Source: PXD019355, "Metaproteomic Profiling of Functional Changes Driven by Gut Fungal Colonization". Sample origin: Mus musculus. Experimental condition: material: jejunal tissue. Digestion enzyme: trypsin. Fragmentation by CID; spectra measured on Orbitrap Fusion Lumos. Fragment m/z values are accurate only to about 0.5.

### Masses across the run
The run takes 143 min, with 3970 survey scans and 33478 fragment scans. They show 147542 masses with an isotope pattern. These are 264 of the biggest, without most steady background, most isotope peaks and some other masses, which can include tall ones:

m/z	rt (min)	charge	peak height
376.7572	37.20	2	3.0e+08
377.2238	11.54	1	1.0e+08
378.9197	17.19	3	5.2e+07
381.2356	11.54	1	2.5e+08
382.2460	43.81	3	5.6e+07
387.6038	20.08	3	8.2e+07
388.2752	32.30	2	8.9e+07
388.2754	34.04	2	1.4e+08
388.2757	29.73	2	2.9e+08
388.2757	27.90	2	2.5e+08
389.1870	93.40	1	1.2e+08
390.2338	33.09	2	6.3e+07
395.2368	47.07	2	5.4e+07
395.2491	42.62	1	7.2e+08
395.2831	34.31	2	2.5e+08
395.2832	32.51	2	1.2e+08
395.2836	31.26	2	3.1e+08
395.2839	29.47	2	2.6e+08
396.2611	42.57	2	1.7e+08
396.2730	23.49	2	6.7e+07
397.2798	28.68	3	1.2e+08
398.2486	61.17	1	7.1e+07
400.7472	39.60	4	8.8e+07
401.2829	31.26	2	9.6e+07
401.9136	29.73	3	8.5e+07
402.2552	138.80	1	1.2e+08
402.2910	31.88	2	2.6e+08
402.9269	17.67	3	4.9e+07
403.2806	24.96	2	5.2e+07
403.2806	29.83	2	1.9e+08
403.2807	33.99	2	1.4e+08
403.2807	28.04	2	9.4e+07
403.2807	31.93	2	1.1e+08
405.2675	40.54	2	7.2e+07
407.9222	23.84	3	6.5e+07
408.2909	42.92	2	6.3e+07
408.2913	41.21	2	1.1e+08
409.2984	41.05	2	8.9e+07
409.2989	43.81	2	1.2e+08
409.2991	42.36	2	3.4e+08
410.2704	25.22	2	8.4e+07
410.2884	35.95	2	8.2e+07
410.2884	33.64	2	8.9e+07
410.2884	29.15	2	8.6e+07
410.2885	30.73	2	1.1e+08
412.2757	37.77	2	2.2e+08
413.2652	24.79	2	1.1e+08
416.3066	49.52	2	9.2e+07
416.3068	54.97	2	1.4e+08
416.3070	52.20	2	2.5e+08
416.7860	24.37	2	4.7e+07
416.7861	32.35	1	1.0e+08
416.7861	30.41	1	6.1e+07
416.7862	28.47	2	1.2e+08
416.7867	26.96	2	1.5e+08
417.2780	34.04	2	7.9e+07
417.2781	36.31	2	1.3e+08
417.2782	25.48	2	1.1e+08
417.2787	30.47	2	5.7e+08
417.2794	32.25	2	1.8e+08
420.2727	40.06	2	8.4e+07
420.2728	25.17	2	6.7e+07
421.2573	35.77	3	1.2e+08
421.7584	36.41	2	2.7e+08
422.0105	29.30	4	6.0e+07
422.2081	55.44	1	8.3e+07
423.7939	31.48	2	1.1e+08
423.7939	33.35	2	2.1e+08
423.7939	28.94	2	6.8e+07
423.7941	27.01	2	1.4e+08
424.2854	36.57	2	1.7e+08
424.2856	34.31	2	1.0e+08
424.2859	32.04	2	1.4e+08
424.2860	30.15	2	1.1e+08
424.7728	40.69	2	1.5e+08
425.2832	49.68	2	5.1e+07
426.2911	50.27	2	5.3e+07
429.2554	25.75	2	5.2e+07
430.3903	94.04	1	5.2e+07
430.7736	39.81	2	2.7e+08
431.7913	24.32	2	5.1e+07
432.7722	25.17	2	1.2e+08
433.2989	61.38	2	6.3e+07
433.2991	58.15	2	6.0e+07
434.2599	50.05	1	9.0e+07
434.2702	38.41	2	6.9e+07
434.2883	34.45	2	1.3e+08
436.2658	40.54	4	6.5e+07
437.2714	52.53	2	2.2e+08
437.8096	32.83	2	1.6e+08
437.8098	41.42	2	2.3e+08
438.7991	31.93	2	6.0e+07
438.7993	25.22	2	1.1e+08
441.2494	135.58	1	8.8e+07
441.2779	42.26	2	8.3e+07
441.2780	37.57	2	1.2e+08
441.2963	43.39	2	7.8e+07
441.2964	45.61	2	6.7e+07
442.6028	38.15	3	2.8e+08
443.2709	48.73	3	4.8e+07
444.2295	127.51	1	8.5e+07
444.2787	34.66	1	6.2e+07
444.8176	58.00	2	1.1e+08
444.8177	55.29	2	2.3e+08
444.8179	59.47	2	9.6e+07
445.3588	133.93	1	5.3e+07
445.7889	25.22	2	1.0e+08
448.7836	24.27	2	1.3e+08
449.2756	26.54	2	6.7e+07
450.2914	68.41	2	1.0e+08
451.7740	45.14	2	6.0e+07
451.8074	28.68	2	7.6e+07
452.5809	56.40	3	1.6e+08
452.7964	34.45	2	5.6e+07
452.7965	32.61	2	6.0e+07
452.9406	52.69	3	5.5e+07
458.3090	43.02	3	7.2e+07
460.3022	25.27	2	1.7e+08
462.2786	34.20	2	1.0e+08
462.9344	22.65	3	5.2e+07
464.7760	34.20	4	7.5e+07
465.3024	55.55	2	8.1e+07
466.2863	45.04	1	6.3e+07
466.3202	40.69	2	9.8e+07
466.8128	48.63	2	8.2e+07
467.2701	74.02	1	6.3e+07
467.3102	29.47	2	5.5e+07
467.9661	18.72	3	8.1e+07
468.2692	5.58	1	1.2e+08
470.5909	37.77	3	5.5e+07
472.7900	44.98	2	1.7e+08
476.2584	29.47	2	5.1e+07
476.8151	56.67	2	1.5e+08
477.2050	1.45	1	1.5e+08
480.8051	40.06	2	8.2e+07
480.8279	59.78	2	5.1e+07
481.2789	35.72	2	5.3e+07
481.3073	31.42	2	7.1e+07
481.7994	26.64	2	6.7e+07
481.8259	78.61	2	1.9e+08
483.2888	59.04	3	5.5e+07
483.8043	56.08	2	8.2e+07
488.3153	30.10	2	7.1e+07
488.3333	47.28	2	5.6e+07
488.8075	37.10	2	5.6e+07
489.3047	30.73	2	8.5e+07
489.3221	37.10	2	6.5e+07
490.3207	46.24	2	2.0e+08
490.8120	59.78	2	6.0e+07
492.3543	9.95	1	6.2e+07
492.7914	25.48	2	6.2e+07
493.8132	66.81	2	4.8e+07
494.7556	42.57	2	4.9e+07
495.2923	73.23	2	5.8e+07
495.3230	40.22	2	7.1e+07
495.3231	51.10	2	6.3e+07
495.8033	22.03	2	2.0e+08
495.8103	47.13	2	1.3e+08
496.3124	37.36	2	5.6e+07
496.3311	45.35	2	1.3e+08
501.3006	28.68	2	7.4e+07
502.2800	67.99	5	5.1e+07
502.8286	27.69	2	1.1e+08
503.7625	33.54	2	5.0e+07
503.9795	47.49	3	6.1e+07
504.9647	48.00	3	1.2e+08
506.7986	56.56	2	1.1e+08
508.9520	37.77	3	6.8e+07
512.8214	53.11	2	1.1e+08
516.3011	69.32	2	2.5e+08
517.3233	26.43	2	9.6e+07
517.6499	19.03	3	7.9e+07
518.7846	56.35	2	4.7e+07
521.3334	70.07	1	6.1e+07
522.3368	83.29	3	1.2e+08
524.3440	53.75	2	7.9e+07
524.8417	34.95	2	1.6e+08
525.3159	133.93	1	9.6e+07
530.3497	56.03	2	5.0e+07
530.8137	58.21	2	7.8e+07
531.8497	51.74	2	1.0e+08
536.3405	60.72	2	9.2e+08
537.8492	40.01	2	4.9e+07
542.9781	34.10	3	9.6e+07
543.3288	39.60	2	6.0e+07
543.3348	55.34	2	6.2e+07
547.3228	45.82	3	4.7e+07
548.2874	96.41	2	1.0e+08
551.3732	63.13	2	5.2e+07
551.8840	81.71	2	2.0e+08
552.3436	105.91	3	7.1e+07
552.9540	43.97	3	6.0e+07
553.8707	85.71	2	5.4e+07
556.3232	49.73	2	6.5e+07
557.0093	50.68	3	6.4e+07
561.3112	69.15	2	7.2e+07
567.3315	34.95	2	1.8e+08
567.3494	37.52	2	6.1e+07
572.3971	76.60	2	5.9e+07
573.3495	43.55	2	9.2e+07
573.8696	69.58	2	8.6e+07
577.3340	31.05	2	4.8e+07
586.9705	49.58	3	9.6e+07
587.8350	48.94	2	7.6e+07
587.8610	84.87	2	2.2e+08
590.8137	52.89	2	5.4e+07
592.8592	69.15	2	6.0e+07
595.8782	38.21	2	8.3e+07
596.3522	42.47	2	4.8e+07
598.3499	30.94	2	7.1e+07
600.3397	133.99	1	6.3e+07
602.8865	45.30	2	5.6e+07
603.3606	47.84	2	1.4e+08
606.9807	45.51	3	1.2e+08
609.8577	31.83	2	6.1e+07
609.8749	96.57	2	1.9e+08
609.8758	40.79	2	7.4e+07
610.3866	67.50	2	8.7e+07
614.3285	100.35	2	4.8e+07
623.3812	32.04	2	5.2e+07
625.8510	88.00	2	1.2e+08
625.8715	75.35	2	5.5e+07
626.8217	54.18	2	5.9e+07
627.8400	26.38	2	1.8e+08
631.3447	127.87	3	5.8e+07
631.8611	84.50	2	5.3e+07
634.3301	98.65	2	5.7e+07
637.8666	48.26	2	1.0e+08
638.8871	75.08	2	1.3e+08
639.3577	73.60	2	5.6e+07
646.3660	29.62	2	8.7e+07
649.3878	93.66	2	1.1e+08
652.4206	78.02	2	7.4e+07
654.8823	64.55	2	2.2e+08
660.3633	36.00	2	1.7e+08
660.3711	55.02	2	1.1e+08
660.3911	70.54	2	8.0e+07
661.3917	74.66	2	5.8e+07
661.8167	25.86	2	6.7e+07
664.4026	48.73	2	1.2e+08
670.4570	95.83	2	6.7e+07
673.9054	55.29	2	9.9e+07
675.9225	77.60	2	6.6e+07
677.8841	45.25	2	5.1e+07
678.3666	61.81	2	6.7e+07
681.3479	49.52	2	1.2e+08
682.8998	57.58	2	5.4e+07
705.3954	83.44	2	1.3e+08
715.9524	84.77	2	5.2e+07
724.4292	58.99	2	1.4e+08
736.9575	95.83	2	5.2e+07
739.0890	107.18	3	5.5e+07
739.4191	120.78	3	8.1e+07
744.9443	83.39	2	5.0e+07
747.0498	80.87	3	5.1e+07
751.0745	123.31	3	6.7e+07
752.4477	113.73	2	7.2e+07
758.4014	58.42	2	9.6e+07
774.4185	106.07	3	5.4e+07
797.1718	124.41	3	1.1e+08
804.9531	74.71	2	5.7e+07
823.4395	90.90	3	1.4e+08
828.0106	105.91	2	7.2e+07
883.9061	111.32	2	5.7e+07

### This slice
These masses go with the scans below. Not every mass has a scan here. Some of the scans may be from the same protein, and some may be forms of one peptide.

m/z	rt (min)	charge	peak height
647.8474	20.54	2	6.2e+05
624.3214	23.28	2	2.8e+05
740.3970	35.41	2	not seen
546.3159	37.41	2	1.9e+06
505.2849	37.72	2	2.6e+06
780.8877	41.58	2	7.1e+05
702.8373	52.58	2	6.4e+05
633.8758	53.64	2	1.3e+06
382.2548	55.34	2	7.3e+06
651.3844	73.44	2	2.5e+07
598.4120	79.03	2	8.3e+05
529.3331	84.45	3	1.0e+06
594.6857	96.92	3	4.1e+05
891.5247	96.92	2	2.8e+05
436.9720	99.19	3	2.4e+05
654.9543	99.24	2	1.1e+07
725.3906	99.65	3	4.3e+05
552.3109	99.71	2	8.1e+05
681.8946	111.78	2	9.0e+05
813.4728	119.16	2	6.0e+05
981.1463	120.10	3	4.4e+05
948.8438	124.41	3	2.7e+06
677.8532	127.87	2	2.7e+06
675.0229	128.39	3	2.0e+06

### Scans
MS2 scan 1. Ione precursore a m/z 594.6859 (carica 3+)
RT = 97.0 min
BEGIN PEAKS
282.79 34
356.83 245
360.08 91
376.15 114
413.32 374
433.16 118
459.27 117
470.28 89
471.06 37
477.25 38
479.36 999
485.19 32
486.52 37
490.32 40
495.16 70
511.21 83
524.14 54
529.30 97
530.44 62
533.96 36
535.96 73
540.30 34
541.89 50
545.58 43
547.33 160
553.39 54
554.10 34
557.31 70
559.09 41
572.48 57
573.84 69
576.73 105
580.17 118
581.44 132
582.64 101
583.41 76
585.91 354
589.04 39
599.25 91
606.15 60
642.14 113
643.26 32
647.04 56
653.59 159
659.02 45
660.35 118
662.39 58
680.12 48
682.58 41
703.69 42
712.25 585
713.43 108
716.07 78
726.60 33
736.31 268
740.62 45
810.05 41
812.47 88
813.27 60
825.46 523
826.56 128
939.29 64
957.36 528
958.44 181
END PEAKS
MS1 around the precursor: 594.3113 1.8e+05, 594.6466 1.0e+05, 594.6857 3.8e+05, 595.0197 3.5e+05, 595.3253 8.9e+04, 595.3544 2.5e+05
Assignment: (+229.16)-GVVNILPGSGSLVGQR
Match confidence: 99%
Not ruled out: none
Explained peaks: 360.08: y3 | 459.27: y4 | 957.36: y10 | 479.36: y10 2+ | 485.19: b3 | 599.25: b4 | 356.83: b5 2+ | 825.46: b6 | 413.32: b6 2+ | 490.32: b8 2+ | 662.39: b12 2+ | 470.28: y10-H2O 2+ | 712.25: b13 2+ or b5 | 826.56: b6 isotope | 958.44: y10 isotope

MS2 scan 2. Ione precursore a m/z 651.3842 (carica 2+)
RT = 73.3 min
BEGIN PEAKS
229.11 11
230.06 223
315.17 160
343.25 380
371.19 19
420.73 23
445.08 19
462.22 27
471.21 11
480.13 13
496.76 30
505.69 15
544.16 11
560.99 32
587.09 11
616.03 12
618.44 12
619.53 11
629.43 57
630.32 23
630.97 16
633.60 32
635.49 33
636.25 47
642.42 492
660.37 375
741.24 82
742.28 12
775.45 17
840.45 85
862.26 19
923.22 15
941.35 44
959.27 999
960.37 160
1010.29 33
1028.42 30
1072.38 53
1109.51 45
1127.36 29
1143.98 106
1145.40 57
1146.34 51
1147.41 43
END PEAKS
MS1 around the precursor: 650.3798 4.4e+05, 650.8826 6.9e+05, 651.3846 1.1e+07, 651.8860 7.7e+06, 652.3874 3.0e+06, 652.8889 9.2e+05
Assignment: (+229.16)-LPSDVVTSVR
Match confidence: 99%
Not ruled out: none
Explained peaks: 462.22: y4 | 560.99: y5 | 660.37: y6 | 959.27: y9 | 343.25: b1 | 741.24: b5 | 840.45: b6 | 1028.42: b8 | 1127.36: b9 | 1010.29: b8-H2O | 1109.51: b9-H2O | 315.17: a1 | 642.42: prec-H2O 2+ | 742.28: b5 isotope | 960.37: y9 isotope

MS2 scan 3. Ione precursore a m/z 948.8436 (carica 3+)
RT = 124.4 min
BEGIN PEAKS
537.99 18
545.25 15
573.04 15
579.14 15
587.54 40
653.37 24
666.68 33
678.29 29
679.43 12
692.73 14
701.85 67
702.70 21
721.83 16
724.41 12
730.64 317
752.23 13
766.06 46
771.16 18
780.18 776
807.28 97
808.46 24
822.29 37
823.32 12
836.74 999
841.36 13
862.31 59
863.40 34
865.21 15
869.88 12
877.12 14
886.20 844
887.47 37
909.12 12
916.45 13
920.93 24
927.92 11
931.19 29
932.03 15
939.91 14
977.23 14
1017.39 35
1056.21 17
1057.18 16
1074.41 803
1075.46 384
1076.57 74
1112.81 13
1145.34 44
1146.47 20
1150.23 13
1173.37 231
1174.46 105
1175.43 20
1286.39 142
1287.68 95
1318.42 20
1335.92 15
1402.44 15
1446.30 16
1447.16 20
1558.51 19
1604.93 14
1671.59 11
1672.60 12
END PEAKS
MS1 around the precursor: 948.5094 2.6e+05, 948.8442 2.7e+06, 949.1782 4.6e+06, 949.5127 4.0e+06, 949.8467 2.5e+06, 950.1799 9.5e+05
Assignment: (+229.16)-AFMVEPIQGEAGVIVPDPGYLTGVR
Match confidence: 99%
Not ruled out: none
Explained peaks: 862.31: y8 | 1074.41: y10 | 1173.37: y11 | 822.29: y16 2+ | 678.29: b4 | 807.28: b5 | 1017.39: b7 | 1145.34: b8 | 701.85: b11 2+ | 730.64: b12 2+ | 780.18: b13 2+ | 836.74: b14 2+ | 886.20: b15 2+ | 1286.39: b23 2+ or y12 | 679.43: b4 isotope | 808.46: b5 isotope | 863.40: y8 isotope | 1075.46: y10 isotope | 1146.47: b8 isotope | 1174.46: y11 isotope

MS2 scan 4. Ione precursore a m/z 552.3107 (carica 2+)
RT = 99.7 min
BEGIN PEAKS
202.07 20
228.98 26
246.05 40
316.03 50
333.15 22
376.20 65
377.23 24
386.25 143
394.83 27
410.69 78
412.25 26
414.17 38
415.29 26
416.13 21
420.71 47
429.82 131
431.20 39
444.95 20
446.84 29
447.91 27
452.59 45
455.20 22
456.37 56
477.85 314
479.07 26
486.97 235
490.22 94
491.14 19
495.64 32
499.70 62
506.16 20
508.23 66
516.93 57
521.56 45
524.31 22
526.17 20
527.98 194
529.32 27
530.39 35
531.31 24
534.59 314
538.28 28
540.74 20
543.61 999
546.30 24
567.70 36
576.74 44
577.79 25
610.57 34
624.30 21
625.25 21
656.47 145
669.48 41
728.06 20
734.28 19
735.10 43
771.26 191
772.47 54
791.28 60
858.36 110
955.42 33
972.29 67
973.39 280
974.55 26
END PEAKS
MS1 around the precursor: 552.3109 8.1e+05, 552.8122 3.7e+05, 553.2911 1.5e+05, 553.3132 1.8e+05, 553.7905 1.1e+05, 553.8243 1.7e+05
Assignment: (+229.16)-ALELDSNL
Match confidence: 99%
Not ruled out: none
Explained peaks: 246.05: y2 | 333.15: y3 | 414.17: b2 | 656.47: b4 | 771.26: b5 | 858.36: b6 | 972.29: b7 | 228.98: y2-NH3 | 316.03: y3-NH3 | 955.42: b7-NH3 | 386.25: a2 | 543.61: prec-H2O 2+

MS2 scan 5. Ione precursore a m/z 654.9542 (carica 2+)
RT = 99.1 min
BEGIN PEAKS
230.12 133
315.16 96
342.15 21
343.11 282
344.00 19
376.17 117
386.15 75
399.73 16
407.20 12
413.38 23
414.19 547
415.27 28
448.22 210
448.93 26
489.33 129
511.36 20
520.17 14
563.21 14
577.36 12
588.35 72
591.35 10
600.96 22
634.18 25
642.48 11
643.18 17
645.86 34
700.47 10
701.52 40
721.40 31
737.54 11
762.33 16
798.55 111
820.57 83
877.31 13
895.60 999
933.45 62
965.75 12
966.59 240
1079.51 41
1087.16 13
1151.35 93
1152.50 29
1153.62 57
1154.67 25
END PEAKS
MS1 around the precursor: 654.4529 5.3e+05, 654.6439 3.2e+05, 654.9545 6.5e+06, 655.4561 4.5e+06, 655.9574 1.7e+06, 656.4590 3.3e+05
Assignment: (+229.16)-LAPPLVIK(+229.16)
Match confidence: 99%
Not ruled out: none
Explained peaks: 376.17: y1 | 489.33: y2 | 588.35: y3 | 701.52: y4 | 798.55: y5 | 895.60: y6 | 448.22: y6 2+ | 966.59: y7 | 343.11: b1 | 414.19: b2 | 511.36: b3 | 721.40: b5 | 820.57: b6 | 933.45: b7 | 315.16: a1 | 386.15: a2 | 645.86: prec-H2O 2+ | 415.27: b2 isotope

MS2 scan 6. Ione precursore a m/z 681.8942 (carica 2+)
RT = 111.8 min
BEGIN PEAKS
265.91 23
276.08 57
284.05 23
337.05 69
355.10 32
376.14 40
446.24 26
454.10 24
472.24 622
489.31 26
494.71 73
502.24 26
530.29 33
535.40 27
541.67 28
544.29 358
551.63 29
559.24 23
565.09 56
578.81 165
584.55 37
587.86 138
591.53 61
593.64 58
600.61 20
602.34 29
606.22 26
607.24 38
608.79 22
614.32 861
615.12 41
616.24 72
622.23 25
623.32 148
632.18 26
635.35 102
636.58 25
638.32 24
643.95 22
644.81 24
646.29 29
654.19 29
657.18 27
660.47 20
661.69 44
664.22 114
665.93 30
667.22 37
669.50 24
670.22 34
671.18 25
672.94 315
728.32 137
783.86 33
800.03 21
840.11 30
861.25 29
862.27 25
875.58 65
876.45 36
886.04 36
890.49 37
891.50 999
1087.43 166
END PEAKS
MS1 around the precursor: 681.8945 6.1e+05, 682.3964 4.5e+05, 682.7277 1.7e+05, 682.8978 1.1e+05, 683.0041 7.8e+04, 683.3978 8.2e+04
Assignment: (+229.16)-ALSGGLYPVSAV
Match confidence: 80%
Not ruled out: none
Explained peaks: 276.08: y3 | 472.24: y5 | 635.35: y6 | 728.32: b6 | 891.50: b7 | 1087.43: b9 | 454.10: y5-H2O | 530.29: a4 | 672.94: prec-H2O 2+

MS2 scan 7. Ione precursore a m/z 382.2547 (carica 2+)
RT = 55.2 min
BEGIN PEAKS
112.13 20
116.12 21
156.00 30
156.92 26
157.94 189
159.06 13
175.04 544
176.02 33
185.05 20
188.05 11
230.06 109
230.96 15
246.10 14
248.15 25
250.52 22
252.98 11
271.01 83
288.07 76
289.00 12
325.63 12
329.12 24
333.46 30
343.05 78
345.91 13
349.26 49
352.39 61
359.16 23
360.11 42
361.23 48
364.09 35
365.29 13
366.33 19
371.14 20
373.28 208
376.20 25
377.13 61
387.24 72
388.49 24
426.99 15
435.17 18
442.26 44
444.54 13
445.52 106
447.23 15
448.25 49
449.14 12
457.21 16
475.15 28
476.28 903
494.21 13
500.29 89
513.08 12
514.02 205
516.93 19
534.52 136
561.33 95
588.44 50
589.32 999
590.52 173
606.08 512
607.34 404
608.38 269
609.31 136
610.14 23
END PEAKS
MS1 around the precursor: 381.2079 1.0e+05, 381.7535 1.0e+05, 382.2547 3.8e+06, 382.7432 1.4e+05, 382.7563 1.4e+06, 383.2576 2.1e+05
Assignment: unassigned

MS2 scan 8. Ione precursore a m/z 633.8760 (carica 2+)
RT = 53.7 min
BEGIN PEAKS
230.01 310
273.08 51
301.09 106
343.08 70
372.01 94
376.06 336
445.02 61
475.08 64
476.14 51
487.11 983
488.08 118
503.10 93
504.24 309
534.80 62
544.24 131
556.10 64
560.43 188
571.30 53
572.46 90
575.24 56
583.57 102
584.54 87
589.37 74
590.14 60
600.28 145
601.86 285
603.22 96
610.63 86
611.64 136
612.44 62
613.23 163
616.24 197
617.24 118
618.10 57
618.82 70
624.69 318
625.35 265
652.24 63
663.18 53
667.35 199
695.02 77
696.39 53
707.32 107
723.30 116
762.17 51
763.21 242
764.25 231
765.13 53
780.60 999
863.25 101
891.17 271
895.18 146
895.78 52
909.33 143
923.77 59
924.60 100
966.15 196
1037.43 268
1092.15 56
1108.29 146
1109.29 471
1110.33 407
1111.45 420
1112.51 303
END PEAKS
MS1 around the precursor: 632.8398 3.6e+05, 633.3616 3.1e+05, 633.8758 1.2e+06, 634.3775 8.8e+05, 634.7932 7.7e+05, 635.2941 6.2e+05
Assignment: (+229.16)-AADLYQK(+229.16)
Match confidence: 99%
Not ruled out: none
Explained peaks: 376.06: y1 | 504.24: y2 | 667.35: y3 | 780.60: y4 | 895.18: y5 | 966.15: y6 | 301.09: b1 | 372.01: b2 | 487.11: b3 | 600.28: b4 | 763.21: b5 | 891.17: b6 | 273.08: a1 | 624.69: prec-H2O 2+ | 488.08: b3 isotope

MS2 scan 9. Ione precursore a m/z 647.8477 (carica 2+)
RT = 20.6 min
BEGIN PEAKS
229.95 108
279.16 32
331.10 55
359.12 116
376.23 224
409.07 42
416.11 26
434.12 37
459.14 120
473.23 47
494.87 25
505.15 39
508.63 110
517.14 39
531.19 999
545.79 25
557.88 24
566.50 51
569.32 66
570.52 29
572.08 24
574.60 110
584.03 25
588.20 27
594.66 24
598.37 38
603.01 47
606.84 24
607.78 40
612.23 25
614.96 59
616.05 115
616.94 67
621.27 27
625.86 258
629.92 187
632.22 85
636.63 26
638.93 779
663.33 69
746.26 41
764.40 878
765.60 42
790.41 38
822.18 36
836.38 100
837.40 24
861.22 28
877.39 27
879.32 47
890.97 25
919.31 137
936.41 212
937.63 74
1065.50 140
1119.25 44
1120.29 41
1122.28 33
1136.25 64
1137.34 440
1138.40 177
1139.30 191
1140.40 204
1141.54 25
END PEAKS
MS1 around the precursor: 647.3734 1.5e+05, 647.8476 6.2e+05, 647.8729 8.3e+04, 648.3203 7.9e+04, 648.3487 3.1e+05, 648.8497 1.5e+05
Assignment: (+229.16)-EGDTGTEK(+229.16)
Match confidence: 99%
Not ruled out: none
Explained peaks: 376.23: y1 | 505.15: y2 | 663.33: y4 | 764.40: y5 | 879.32: y6 | 936.41: y7 | 359.12: b1 | 416.11: b2 | 531.19: b3 | 632.22: b4 | 790.41: b6 | 919.31: b7 | 588.20: y3-H2O | 746.26: y5-H2O | 331.10: a1 | 638.93: prec-H2O 2+

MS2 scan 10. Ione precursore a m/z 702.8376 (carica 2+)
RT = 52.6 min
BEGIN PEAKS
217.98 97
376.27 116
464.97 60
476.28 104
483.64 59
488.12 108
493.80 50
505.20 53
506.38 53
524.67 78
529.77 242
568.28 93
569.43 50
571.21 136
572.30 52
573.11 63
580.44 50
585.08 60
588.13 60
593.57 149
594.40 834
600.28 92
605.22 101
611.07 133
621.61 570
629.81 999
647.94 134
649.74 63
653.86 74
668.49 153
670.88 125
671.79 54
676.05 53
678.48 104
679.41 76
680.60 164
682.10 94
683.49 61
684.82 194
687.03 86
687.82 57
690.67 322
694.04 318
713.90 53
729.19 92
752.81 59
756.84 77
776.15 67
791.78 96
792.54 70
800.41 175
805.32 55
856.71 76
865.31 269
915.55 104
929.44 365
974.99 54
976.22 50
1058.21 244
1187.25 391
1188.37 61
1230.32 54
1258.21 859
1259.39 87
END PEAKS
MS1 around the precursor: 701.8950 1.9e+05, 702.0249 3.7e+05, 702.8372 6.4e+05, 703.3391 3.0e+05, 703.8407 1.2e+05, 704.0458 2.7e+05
Assignment: (+229.16)-QLEEAEEEAQ
Match confidence: 99%
Not ruled out: none
Explained peaks: 217.98: y2 | 476.28: y4 | 605.22: y5 | 676.05: y6 | 805.32: y7 | 600.28: b3 | 729.19: b4 | 800.41: b5 | 929.44: b6 | 1058.21: b7 | 1187.25: b8 | 1258.21: b9 | 588.13: y5-NH3 | 694.04: prec-H2O 2+ | 1188.37: b8 isotope | 1259.39: b9 isotope

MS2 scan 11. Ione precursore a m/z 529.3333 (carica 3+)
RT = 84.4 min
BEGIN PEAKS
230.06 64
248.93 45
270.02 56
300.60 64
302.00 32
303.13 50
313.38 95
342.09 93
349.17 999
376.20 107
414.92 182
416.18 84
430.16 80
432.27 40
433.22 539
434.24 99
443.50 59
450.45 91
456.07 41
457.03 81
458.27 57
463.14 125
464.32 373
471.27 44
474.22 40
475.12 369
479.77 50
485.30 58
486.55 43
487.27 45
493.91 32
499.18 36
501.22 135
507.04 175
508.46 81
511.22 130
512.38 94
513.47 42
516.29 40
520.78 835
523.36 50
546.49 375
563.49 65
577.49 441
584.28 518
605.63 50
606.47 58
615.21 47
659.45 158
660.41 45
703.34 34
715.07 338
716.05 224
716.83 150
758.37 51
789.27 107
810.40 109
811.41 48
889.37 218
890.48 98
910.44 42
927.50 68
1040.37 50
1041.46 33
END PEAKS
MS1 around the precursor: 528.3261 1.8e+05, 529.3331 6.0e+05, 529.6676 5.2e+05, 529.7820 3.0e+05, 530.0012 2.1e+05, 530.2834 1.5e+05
Assignment: (+229.16)-VRPDMVLLGK(+229.16)
Match confidence: 99%
Not ruled out: none
Explained peaks: 376.20: y1 | 433.22: y2 | 546.49: y3 | 659.45: y4 | 889.37: y6 | 485.30: b2 | 349.17: b4 2+ | 414.92: b5 2+ | 927.50: b6 | 464.32: b6 2+ | 520.78: b7 2+ | 577.49: b8 2+ | 416.18: y2-NH3 | 810.40: b5-H2O | 910.44: b6-NH3 | 434.24: y2 isotope | 660.41: y4 isotope | 890.48: y6 isotope

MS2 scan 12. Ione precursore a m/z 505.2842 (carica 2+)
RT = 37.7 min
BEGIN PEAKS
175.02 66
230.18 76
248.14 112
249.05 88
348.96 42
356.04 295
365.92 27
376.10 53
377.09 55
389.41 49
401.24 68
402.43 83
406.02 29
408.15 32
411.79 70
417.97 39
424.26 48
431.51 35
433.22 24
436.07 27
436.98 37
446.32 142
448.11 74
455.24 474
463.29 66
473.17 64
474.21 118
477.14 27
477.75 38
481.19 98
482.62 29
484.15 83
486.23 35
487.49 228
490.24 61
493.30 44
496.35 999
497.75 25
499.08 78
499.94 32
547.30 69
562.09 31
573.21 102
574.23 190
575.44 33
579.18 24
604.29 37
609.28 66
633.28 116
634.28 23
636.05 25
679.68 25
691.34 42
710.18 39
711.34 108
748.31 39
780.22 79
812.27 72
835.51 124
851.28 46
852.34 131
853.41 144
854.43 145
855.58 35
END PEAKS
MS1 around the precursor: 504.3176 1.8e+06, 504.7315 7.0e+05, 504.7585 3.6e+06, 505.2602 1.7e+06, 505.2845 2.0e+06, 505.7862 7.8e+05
Assignment: (+229.16)-FAVGSGSR
Match confidence: 90%
Not ruled out: none
Explained peaks: 175.02: y1 | 463.29: y5 | 633.28: y7 | 377.09: b1 | 448.11: b2 | 547.30: b3 | 604.29: b4 | 691.34: b5 | 748.31: b6 | 835.51: b7 | 496.35: prec-H2O 2+ | 634.28: y7 isotope

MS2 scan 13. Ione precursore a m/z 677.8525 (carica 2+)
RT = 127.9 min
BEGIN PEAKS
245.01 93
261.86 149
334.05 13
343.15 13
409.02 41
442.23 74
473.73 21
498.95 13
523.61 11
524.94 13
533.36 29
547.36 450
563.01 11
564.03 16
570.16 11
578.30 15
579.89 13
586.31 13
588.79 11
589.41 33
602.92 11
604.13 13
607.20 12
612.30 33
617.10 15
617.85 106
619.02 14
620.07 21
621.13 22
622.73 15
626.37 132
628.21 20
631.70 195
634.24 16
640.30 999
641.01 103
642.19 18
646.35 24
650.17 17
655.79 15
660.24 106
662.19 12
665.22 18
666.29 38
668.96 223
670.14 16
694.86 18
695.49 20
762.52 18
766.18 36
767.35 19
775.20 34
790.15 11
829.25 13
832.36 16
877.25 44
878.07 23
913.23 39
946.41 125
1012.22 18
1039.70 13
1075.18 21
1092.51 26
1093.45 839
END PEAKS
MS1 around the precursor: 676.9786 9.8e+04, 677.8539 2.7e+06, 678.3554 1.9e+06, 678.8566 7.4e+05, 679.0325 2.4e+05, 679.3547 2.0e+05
Assignment: (+229.16)-IVFADGNFWG
Match confidence: 99%
Not ruled out: none
Explained peaks: 261.86: y2 | 409.02: y3 | 766.18: y7 | 913.23: y8 | 442.23: b2 | 589.41: b3 | 660.24: b4 | 775.20: b5 | 946.41: b7 | 1093.45: b8 | 245.01: y2-NH3 | 668.96: prec-H2O 2+ | 767.35: y7 isotope

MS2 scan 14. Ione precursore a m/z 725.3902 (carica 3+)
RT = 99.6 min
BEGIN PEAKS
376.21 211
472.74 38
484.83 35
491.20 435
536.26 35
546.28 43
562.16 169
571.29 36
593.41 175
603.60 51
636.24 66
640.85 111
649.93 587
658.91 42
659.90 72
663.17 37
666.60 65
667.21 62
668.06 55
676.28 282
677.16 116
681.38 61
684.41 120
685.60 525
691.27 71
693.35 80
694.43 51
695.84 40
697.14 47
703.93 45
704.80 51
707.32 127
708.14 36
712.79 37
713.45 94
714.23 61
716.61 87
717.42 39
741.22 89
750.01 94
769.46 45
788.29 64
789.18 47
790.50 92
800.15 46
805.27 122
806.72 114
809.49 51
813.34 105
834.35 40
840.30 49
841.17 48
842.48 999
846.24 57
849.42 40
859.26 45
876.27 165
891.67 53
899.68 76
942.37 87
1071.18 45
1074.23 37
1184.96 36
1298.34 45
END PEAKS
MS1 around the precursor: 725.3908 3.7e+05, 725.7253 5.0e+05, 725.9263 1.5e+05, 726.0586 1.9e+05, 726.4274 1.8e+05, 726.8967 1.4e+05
Assignment: (+229.16)-LEVLEEENLAENADK(+229.16)
Match confidence: 99%
Not ruled out: none
Explained peaks: 376.21: y1 | 491.20: y2 | 562.16: y3 | 676.28: y4 | 805.27: y5 | 876.27: y6 | 681.38: y10 2+ | 571.29: b3 | 684.41: b4 | 813.34: b5 | 942.37: b6 | 536.26: b7 2+ | 593.41: b8 2+ | 649.93: b9 2+ | 685.60: b10 2+ | 750.01: b11 2+ | 806.72: b12 2+ | 842.48: b13 2+ | 788.29: y5-NH3 | 859.26: y6-NH3 | 640.85: b9-H2O 2+ | 741.22: b11-H2O 2+ or b11-NH3 2+ | 677.16: y4 isotope

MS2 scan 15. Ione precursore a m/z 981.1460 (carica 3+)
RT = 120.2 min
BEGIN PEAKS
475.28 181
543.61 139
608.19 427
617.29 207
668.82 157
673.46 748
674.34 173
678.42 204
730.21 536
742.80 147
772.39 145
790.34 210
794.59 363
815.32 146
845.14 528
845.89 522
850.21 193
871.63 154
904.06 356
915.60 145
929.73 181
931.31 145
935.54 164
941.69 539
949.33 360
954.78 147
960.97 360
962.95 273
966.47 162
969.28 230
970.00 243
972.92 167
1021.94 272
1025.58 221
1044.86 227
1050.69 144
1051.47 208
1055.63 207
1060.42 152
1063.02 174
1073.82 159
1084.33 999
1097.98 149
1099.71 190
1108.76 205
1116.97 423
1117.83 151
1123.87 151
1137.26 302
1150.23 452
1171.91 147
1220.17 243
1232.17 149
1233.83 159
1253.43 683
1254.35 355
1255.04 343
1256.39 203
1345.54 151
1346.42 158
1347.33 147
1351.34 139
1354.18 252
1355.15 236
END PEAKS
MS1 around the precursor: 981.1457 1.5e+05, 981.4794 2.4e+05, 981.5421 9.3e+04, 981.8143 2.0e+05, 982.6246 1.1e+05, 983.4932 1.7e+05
Assignment: (+229.16)-FQPGETLTEILETPATNEQEAEHQ
Match confidence: 80%
Not ruled out: none
Explained peaks: 1253.43: y11 | 742.80: y13 2+ | 1345.54: b10 | 794.59: b12 2+ | 845.14: b13 2+ | 966.47: y8-H2O | 1254.35: y11 isotope | 1346.42: b10 isotope

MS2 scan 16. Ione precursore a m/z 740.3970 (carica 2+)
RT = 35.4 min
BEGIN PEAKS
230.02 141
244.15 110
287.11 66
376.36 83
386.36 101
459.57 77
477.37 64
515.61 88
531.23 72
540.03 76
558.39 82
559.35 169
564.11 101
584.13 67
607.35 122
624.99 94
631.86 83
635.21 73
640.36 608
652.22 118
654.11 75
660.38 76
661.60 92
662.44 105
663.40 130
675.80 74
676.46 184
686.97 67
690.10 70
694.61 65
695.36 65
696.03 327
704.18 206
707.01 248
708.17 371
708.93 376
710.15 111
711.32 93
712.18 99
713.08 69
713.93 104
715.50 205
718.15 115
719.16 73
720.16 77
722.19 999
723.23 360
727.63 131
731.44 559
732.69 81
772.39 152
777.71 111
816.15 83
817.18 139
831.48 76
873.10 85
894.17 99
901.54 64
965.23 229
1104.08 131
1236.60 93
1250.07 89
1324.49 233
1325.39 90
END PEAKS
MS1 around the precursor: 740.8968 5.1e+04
Assignment: (+229.16)-GVEAGETAC(+57.02)K(+229.16)
Match confidence: 99%
Not ruled out: none
Explained peaks: 607.35: y3 | 708.17: y4 | 894.17: y6 | 965.23: y7 | 287.11: b1 | 772.39: b6 | 873.10: b7 | 690.10: y4-H2O | 731.44: prec-H2O 2+

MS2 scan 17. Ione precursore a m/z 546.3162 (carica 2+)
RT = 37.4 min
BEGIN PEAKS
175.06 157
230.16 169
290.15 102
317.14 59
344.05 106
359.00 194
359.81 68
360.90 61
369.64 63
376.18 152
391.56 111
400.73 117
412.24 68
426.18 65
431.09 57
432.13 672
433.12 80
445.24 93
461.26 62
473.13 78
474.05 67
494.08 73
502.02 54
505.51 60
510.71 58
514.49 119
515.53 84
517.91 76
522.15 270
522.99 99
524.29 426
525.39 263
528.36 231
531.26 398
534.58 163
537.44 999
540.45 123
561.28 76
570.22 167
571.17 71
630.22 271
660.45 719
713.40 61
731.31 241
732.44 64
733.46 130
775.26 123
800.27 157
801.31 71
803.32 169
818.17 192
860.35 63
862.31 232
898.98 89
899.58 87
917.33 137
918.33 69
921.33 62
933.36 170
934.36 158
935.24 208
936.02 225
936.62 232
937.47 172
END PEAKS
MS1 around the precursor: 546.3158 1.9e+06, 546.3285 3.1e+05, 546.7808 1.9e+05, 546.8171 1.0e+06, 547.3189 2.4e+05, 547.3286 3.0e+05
Against scan 2, the neutral mass is about 210.14 Da lighter. Recurring here: that scan's y5 and y6. Moved by the same mass: that scan's b5 to 531.26 (b3 here), b6 to 630.22 (b4 here), b9 to 917.33 (b7 here).
Assignment: (+229.16)-SDVVTSVR
Match confidence: 99%
Not ruled out: none
Explained peaks: 175.06: y1 | 561.28: y5 | 660.45: y6 | 775.26: y7 | 317.14: b1 | 432.13: b2 | 531.26: b3 | 630.22: b4 | 731.31: b5 | 917.33: b7 | 713.40: b5-H2O | 800.27: b6-H2O | 537.44: prec-H2O 2+ | 433.12: b2 isotope | 732.44: b5 isotope | 801.31: b6-H2O isotope | 918.33: b7 isotope

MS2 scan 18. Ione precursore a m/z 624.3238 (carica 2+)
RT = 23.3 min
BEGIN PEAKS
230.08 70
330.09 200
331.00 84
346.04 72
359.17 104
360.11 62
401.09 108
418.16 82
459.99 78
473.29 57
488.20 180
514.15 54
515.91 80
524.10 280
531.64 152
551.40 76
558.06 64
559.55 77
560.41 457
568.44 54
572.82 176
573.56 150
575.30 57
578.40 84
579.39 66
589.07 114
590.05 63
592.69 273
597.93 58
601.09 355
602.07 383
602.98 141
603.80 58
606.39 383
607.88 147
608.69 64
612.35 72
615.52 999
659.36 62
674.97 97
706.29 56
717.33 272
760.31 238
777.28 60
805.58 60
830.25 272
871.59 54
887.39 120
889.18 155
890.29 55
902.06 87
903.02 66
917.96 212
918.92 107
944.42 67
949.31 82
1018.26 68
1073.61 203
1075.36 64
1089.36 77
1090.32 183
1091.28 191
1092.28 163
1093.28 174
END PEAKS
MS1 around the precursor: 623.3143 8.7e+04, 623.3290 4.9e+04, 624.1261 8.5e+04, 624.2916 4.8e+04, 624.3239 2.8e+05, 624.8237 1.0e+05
Assignment: (+229.16)-EETQIGGER
Match confidence: 99%
Not ruled out: none
Explained peaks: 418.16: y4 | 659.36: y6 | 330.09: y6 2+ | 760.31: y7 | 889.18: y8 | 359.17: b1 | 488.20: b2 | 589.07: b3 | 717.33: b4 | 830.25: b5 | 887.39: b6 | 944.42: b7 | 1073.61: b8 | 401.09: y4-NH3 | 514.15: y5-NH3 | 615.52: prec-H2O 2+ | 890.29: y8 isotope

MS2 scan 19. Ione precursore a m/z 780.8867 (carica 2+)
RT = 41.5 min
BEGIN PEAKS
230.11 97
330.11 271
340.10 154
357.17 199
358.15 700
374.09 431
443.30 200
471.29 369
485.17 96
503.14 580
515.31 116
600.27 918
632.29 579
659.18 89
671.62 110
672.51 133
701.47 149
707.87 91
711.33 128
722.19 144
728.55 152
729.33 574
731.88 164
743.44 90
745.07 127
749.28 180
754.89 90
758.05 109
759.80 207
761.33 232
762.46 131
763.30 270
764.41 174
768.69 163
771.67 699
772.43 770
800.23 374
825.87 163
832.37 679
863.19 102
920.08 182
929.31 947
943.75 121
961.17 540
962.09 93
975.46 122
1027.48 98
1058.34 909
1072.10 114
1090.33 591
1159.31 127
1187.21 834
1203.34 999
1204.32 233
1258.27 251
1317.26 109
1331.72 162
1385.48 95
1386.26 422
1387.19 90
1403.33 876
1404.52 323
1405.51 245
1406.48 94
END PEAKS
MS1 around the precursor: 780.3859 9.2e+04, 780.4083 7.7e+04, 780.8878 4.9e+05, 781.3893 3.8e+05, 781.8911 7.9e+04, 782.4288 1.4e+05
Against scan 10, the neutral mass is about 156.10 Da heavier. The peaks in common include scan 10's b3, b4, b5, b6, b7, b8 and b9. Moved by the same mass: scan 10's y2 to 374.09 (y3 here), y4 to 632.29 (y5 here), y5 to 761.33 (y6 here), y6 to 832.37 (y7 here), y7 to 961.17 (y8 here).
Assignment: (+229.16)-QLEEAEEEAQR
Match confidence: 99%
Not ruled out: none
Explained peaks: 374.09: y3 | 503.14: y4 | 632.29: y5 | 761.33: y6 | 832.37: y7 | 961.17: y8 | 1090.33: y9 | 1203.34: y10 | 358.15: b1 | 471.29: b2 | 600.27: b3 | 729.33: b4 | 800.23: b5 | 929.31: b6 | 1058.34: b7 | 1187.21: b8 | 1258.27: b9 | 485.17: y4-H2O | 711.33: b4-H2O | 330.11: a1 | 443.30: a2 | 771.67: prec-H2O 2+ | 762.46: y6 isotope | 962.09: y8 isotope | 1204.32: y10 isotope

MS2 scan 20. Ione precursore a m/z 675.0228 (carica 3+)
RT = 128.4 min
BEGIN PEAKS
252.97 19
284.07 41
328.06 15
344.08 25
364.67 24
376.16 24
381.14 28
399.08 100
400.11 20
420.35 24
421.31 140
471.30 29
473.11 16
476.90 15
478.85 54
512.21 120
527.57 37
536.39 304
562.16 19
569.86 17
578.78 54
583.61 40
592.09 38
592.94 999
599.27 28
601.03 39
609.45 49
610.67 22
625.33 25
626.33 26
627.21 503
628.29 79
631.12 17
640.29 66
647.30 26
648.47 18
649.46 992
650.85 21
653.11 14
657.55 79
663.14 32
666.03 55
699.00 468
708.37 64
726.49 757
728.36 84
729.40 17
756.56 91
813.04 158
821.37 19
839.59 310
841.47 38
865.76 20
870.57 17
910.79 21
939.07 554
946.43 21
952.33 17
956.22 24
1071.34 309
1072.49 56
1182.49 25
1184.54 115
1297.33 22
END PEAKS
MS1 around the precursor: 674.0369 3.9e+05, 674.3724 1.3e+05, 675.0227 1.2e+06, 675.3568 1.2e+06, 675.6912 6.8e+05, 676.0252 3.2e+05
Assignment: (+229.16)-LQQELDDLLVDLDHQ
Match confidence: 99%
Not ruled out: none
Explained peaks: 284.07: y2 | 399.08: y3 | 512.21: y4 | 627.21: y5 | 726.49: y6 | 420.35: y7 2+ | 1182.49: y10 | 471.30: b2 | 599.27: b3 | 728.36: b4 | 841.47: b5 | 421.31: b5 2+ | 536.39: b7 2+ | 1184.54: b8 | 592.94: b8 2+ | 649.46: b9 2+ | 699.00: b10 2+ | 756.56: b11 2+ | 813.04: b12 2+ | 939.07: b14 2+ | 381.14: y3-H2O | 708.37: y6-H2O | 400.11: y3 isotope | 628.29: y5 isotope | 729.40: b4 isotope

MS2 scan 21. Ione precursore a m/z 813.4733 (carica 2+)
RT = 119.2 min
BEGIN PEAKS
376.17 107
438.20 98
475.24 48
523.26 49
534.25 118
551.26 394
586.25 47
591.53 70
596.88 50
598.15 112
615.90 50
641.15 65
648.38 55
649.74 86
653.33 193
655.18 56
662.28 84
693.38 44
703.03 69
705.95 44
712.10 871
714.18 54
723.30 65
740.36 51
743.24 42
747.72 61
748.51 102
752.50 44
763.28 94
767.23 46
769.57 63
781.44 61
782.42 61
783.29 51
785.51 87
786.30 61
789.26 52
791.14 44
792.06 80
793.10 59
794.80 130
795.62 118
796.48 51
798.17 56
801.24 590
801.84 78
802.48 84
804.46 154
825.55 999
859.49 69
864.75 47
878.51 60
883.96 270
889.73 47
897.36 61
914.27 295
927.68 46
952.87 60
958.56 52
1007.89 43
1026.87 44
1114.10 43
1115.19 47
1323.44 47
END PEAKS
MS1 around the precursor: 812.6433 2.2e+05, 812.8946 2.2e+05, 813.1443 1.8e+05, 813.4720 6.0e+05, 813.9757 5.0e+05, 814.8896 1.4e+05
Assignment: unidentified

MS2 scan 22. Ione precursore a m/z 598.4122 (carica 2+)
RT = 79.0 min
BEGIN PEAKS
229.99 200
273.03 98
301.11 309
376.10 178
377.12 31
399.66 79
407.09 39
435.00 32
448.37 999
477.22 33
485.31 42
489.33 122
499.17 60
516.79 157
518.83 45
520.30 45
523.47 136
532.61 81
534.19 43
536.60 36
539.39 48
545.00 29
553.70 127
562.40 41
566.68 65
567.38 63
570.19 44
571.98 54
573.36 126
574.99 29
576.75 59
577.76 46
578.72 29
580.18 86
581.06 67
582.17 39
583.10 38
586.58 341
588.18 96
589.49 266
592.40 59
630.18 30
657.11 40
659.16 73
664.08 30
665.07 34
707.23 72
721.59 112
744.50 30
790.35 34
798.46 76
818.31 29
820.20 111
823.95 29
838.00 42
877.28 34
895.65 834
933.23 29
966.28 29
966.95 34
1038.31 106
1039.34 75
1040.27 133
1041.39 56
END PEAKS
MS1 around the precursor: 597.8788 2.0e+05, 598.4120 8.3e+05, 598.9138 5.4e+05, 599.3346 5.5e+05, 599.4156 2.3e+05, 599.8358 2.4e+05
Relative to scan 5, this peptide measures about 113.08 Da lighter. The peaks in common include that scan's y1, y2, y3, y5, y6 and y6 2+. Shifted by that mass: that scan's b2 to 301.11 (b1 here), b6 to 707.23 (b5 here), b7 to 820.20 (b6 here).
Assignment: (+229.16)-APPLVIK(+229.16)
Match confidence: 90%
Not ruled out: none
Explained peaks: 376.10: y1 | 489.33: y2 | 588.18: y3 | 798.46: y5 | 895.65: y6 | 448.37: y6 2+ | 301.11: b1 | 707.23: b5 | 820.20: b6 | 570.19: y3-H2O | 477.22: b3-H2O | 273.03: a1 | 589.49: prec-H2O 2+ | 377.12: y1 isotope

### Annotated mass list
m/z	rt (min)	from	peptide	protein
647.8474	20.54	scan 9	(+229.16)-EGDTGTEK(+229.16)	Hmgn5
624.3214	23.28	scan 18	(+229.16)-EETQIGGER	Cct7
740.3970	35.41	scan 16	(+229.16)-GVEAGETAC(+57.02)K(+229.16)	Oat
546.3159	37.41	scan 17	(+229.16)-SDVVTSVR	Oat
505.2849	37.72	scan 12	(+229.16)-FAVGSGSR	Arpc1b
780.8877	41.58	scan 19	(+229.16)-QLEEAEEEAQR	Myh9
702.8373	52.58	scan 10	(+229.16)-QLEEAEEEAQ	Myh9
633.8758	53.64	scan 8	(+229.16)-AADLYQK(+229.16)	Iqgap1
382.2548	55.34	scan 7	unlabelled	-
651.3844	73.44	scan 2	(+229.16)-LPSDVVTSVR	Oat
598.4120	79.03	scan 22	(+229.16)-APPLVIK(+229.16)	Oat
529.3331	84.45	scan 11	(+229.16)-VRPDMVLLGK(+229.16)	Oat
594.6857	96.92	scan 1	(+229.16)-GVVNILPGSGSLVGQR	Aldh1l1
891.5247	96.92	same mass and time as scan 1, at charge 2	(+229.16)-GVVNILPGSGSLVGQR	Aldh1l1
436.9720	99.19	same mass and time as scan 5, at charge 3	(+229.16)-LAPPLVIK(+229.16)	Oat
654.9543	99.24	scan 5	(+229.16)-LAPPLVIK(+229.16)	Oat
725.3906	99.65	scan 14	(+229.16)-LEVLEEENLAENADK(+229.16)	Oat
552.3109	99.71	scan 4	(+229.16)-ALELDSNL	Myh9
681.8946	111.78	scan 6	(+229.16)-ALSGGLYPVSAV (uncertain)	Oat, if the peptide is right
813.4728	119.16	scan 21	unlabelled	-
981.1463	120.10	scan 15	(+229.16)-FQPGETLTEILETPATNEQEAEHQ (uncertain)	Iqgap1, if the peptide is right
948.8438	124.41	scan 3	(+229.16)-AFMVEPIQGEAGVIVPDPGYLTGVR	Oat
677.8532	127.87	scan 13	(+229.16)-IVFADGNFWG	Oat
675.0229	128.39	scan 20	(+229.16)-LQQELDDLLVDLDHQ	Myh9

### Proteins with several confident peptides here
- Scans 2, 3, 5, 11, 13, 14, 16, 17 and 22: 9 peptides of Ornithine aminotransferase, mitochondrial (Oat, P29758). These scans cover residues 142-151, 170-179, 226-250, 283-292, 337-351, 363-372 and 414-421 of its 439 residues. Scan 6 may belong here too.
- Scans 4, 10, 19 and 20: 4 peptides of Myosin-9 (Myh9, Q8VDD5). These scans cover residues 746-753, 1418-1432 and 1878-1888 of its 1960 residues.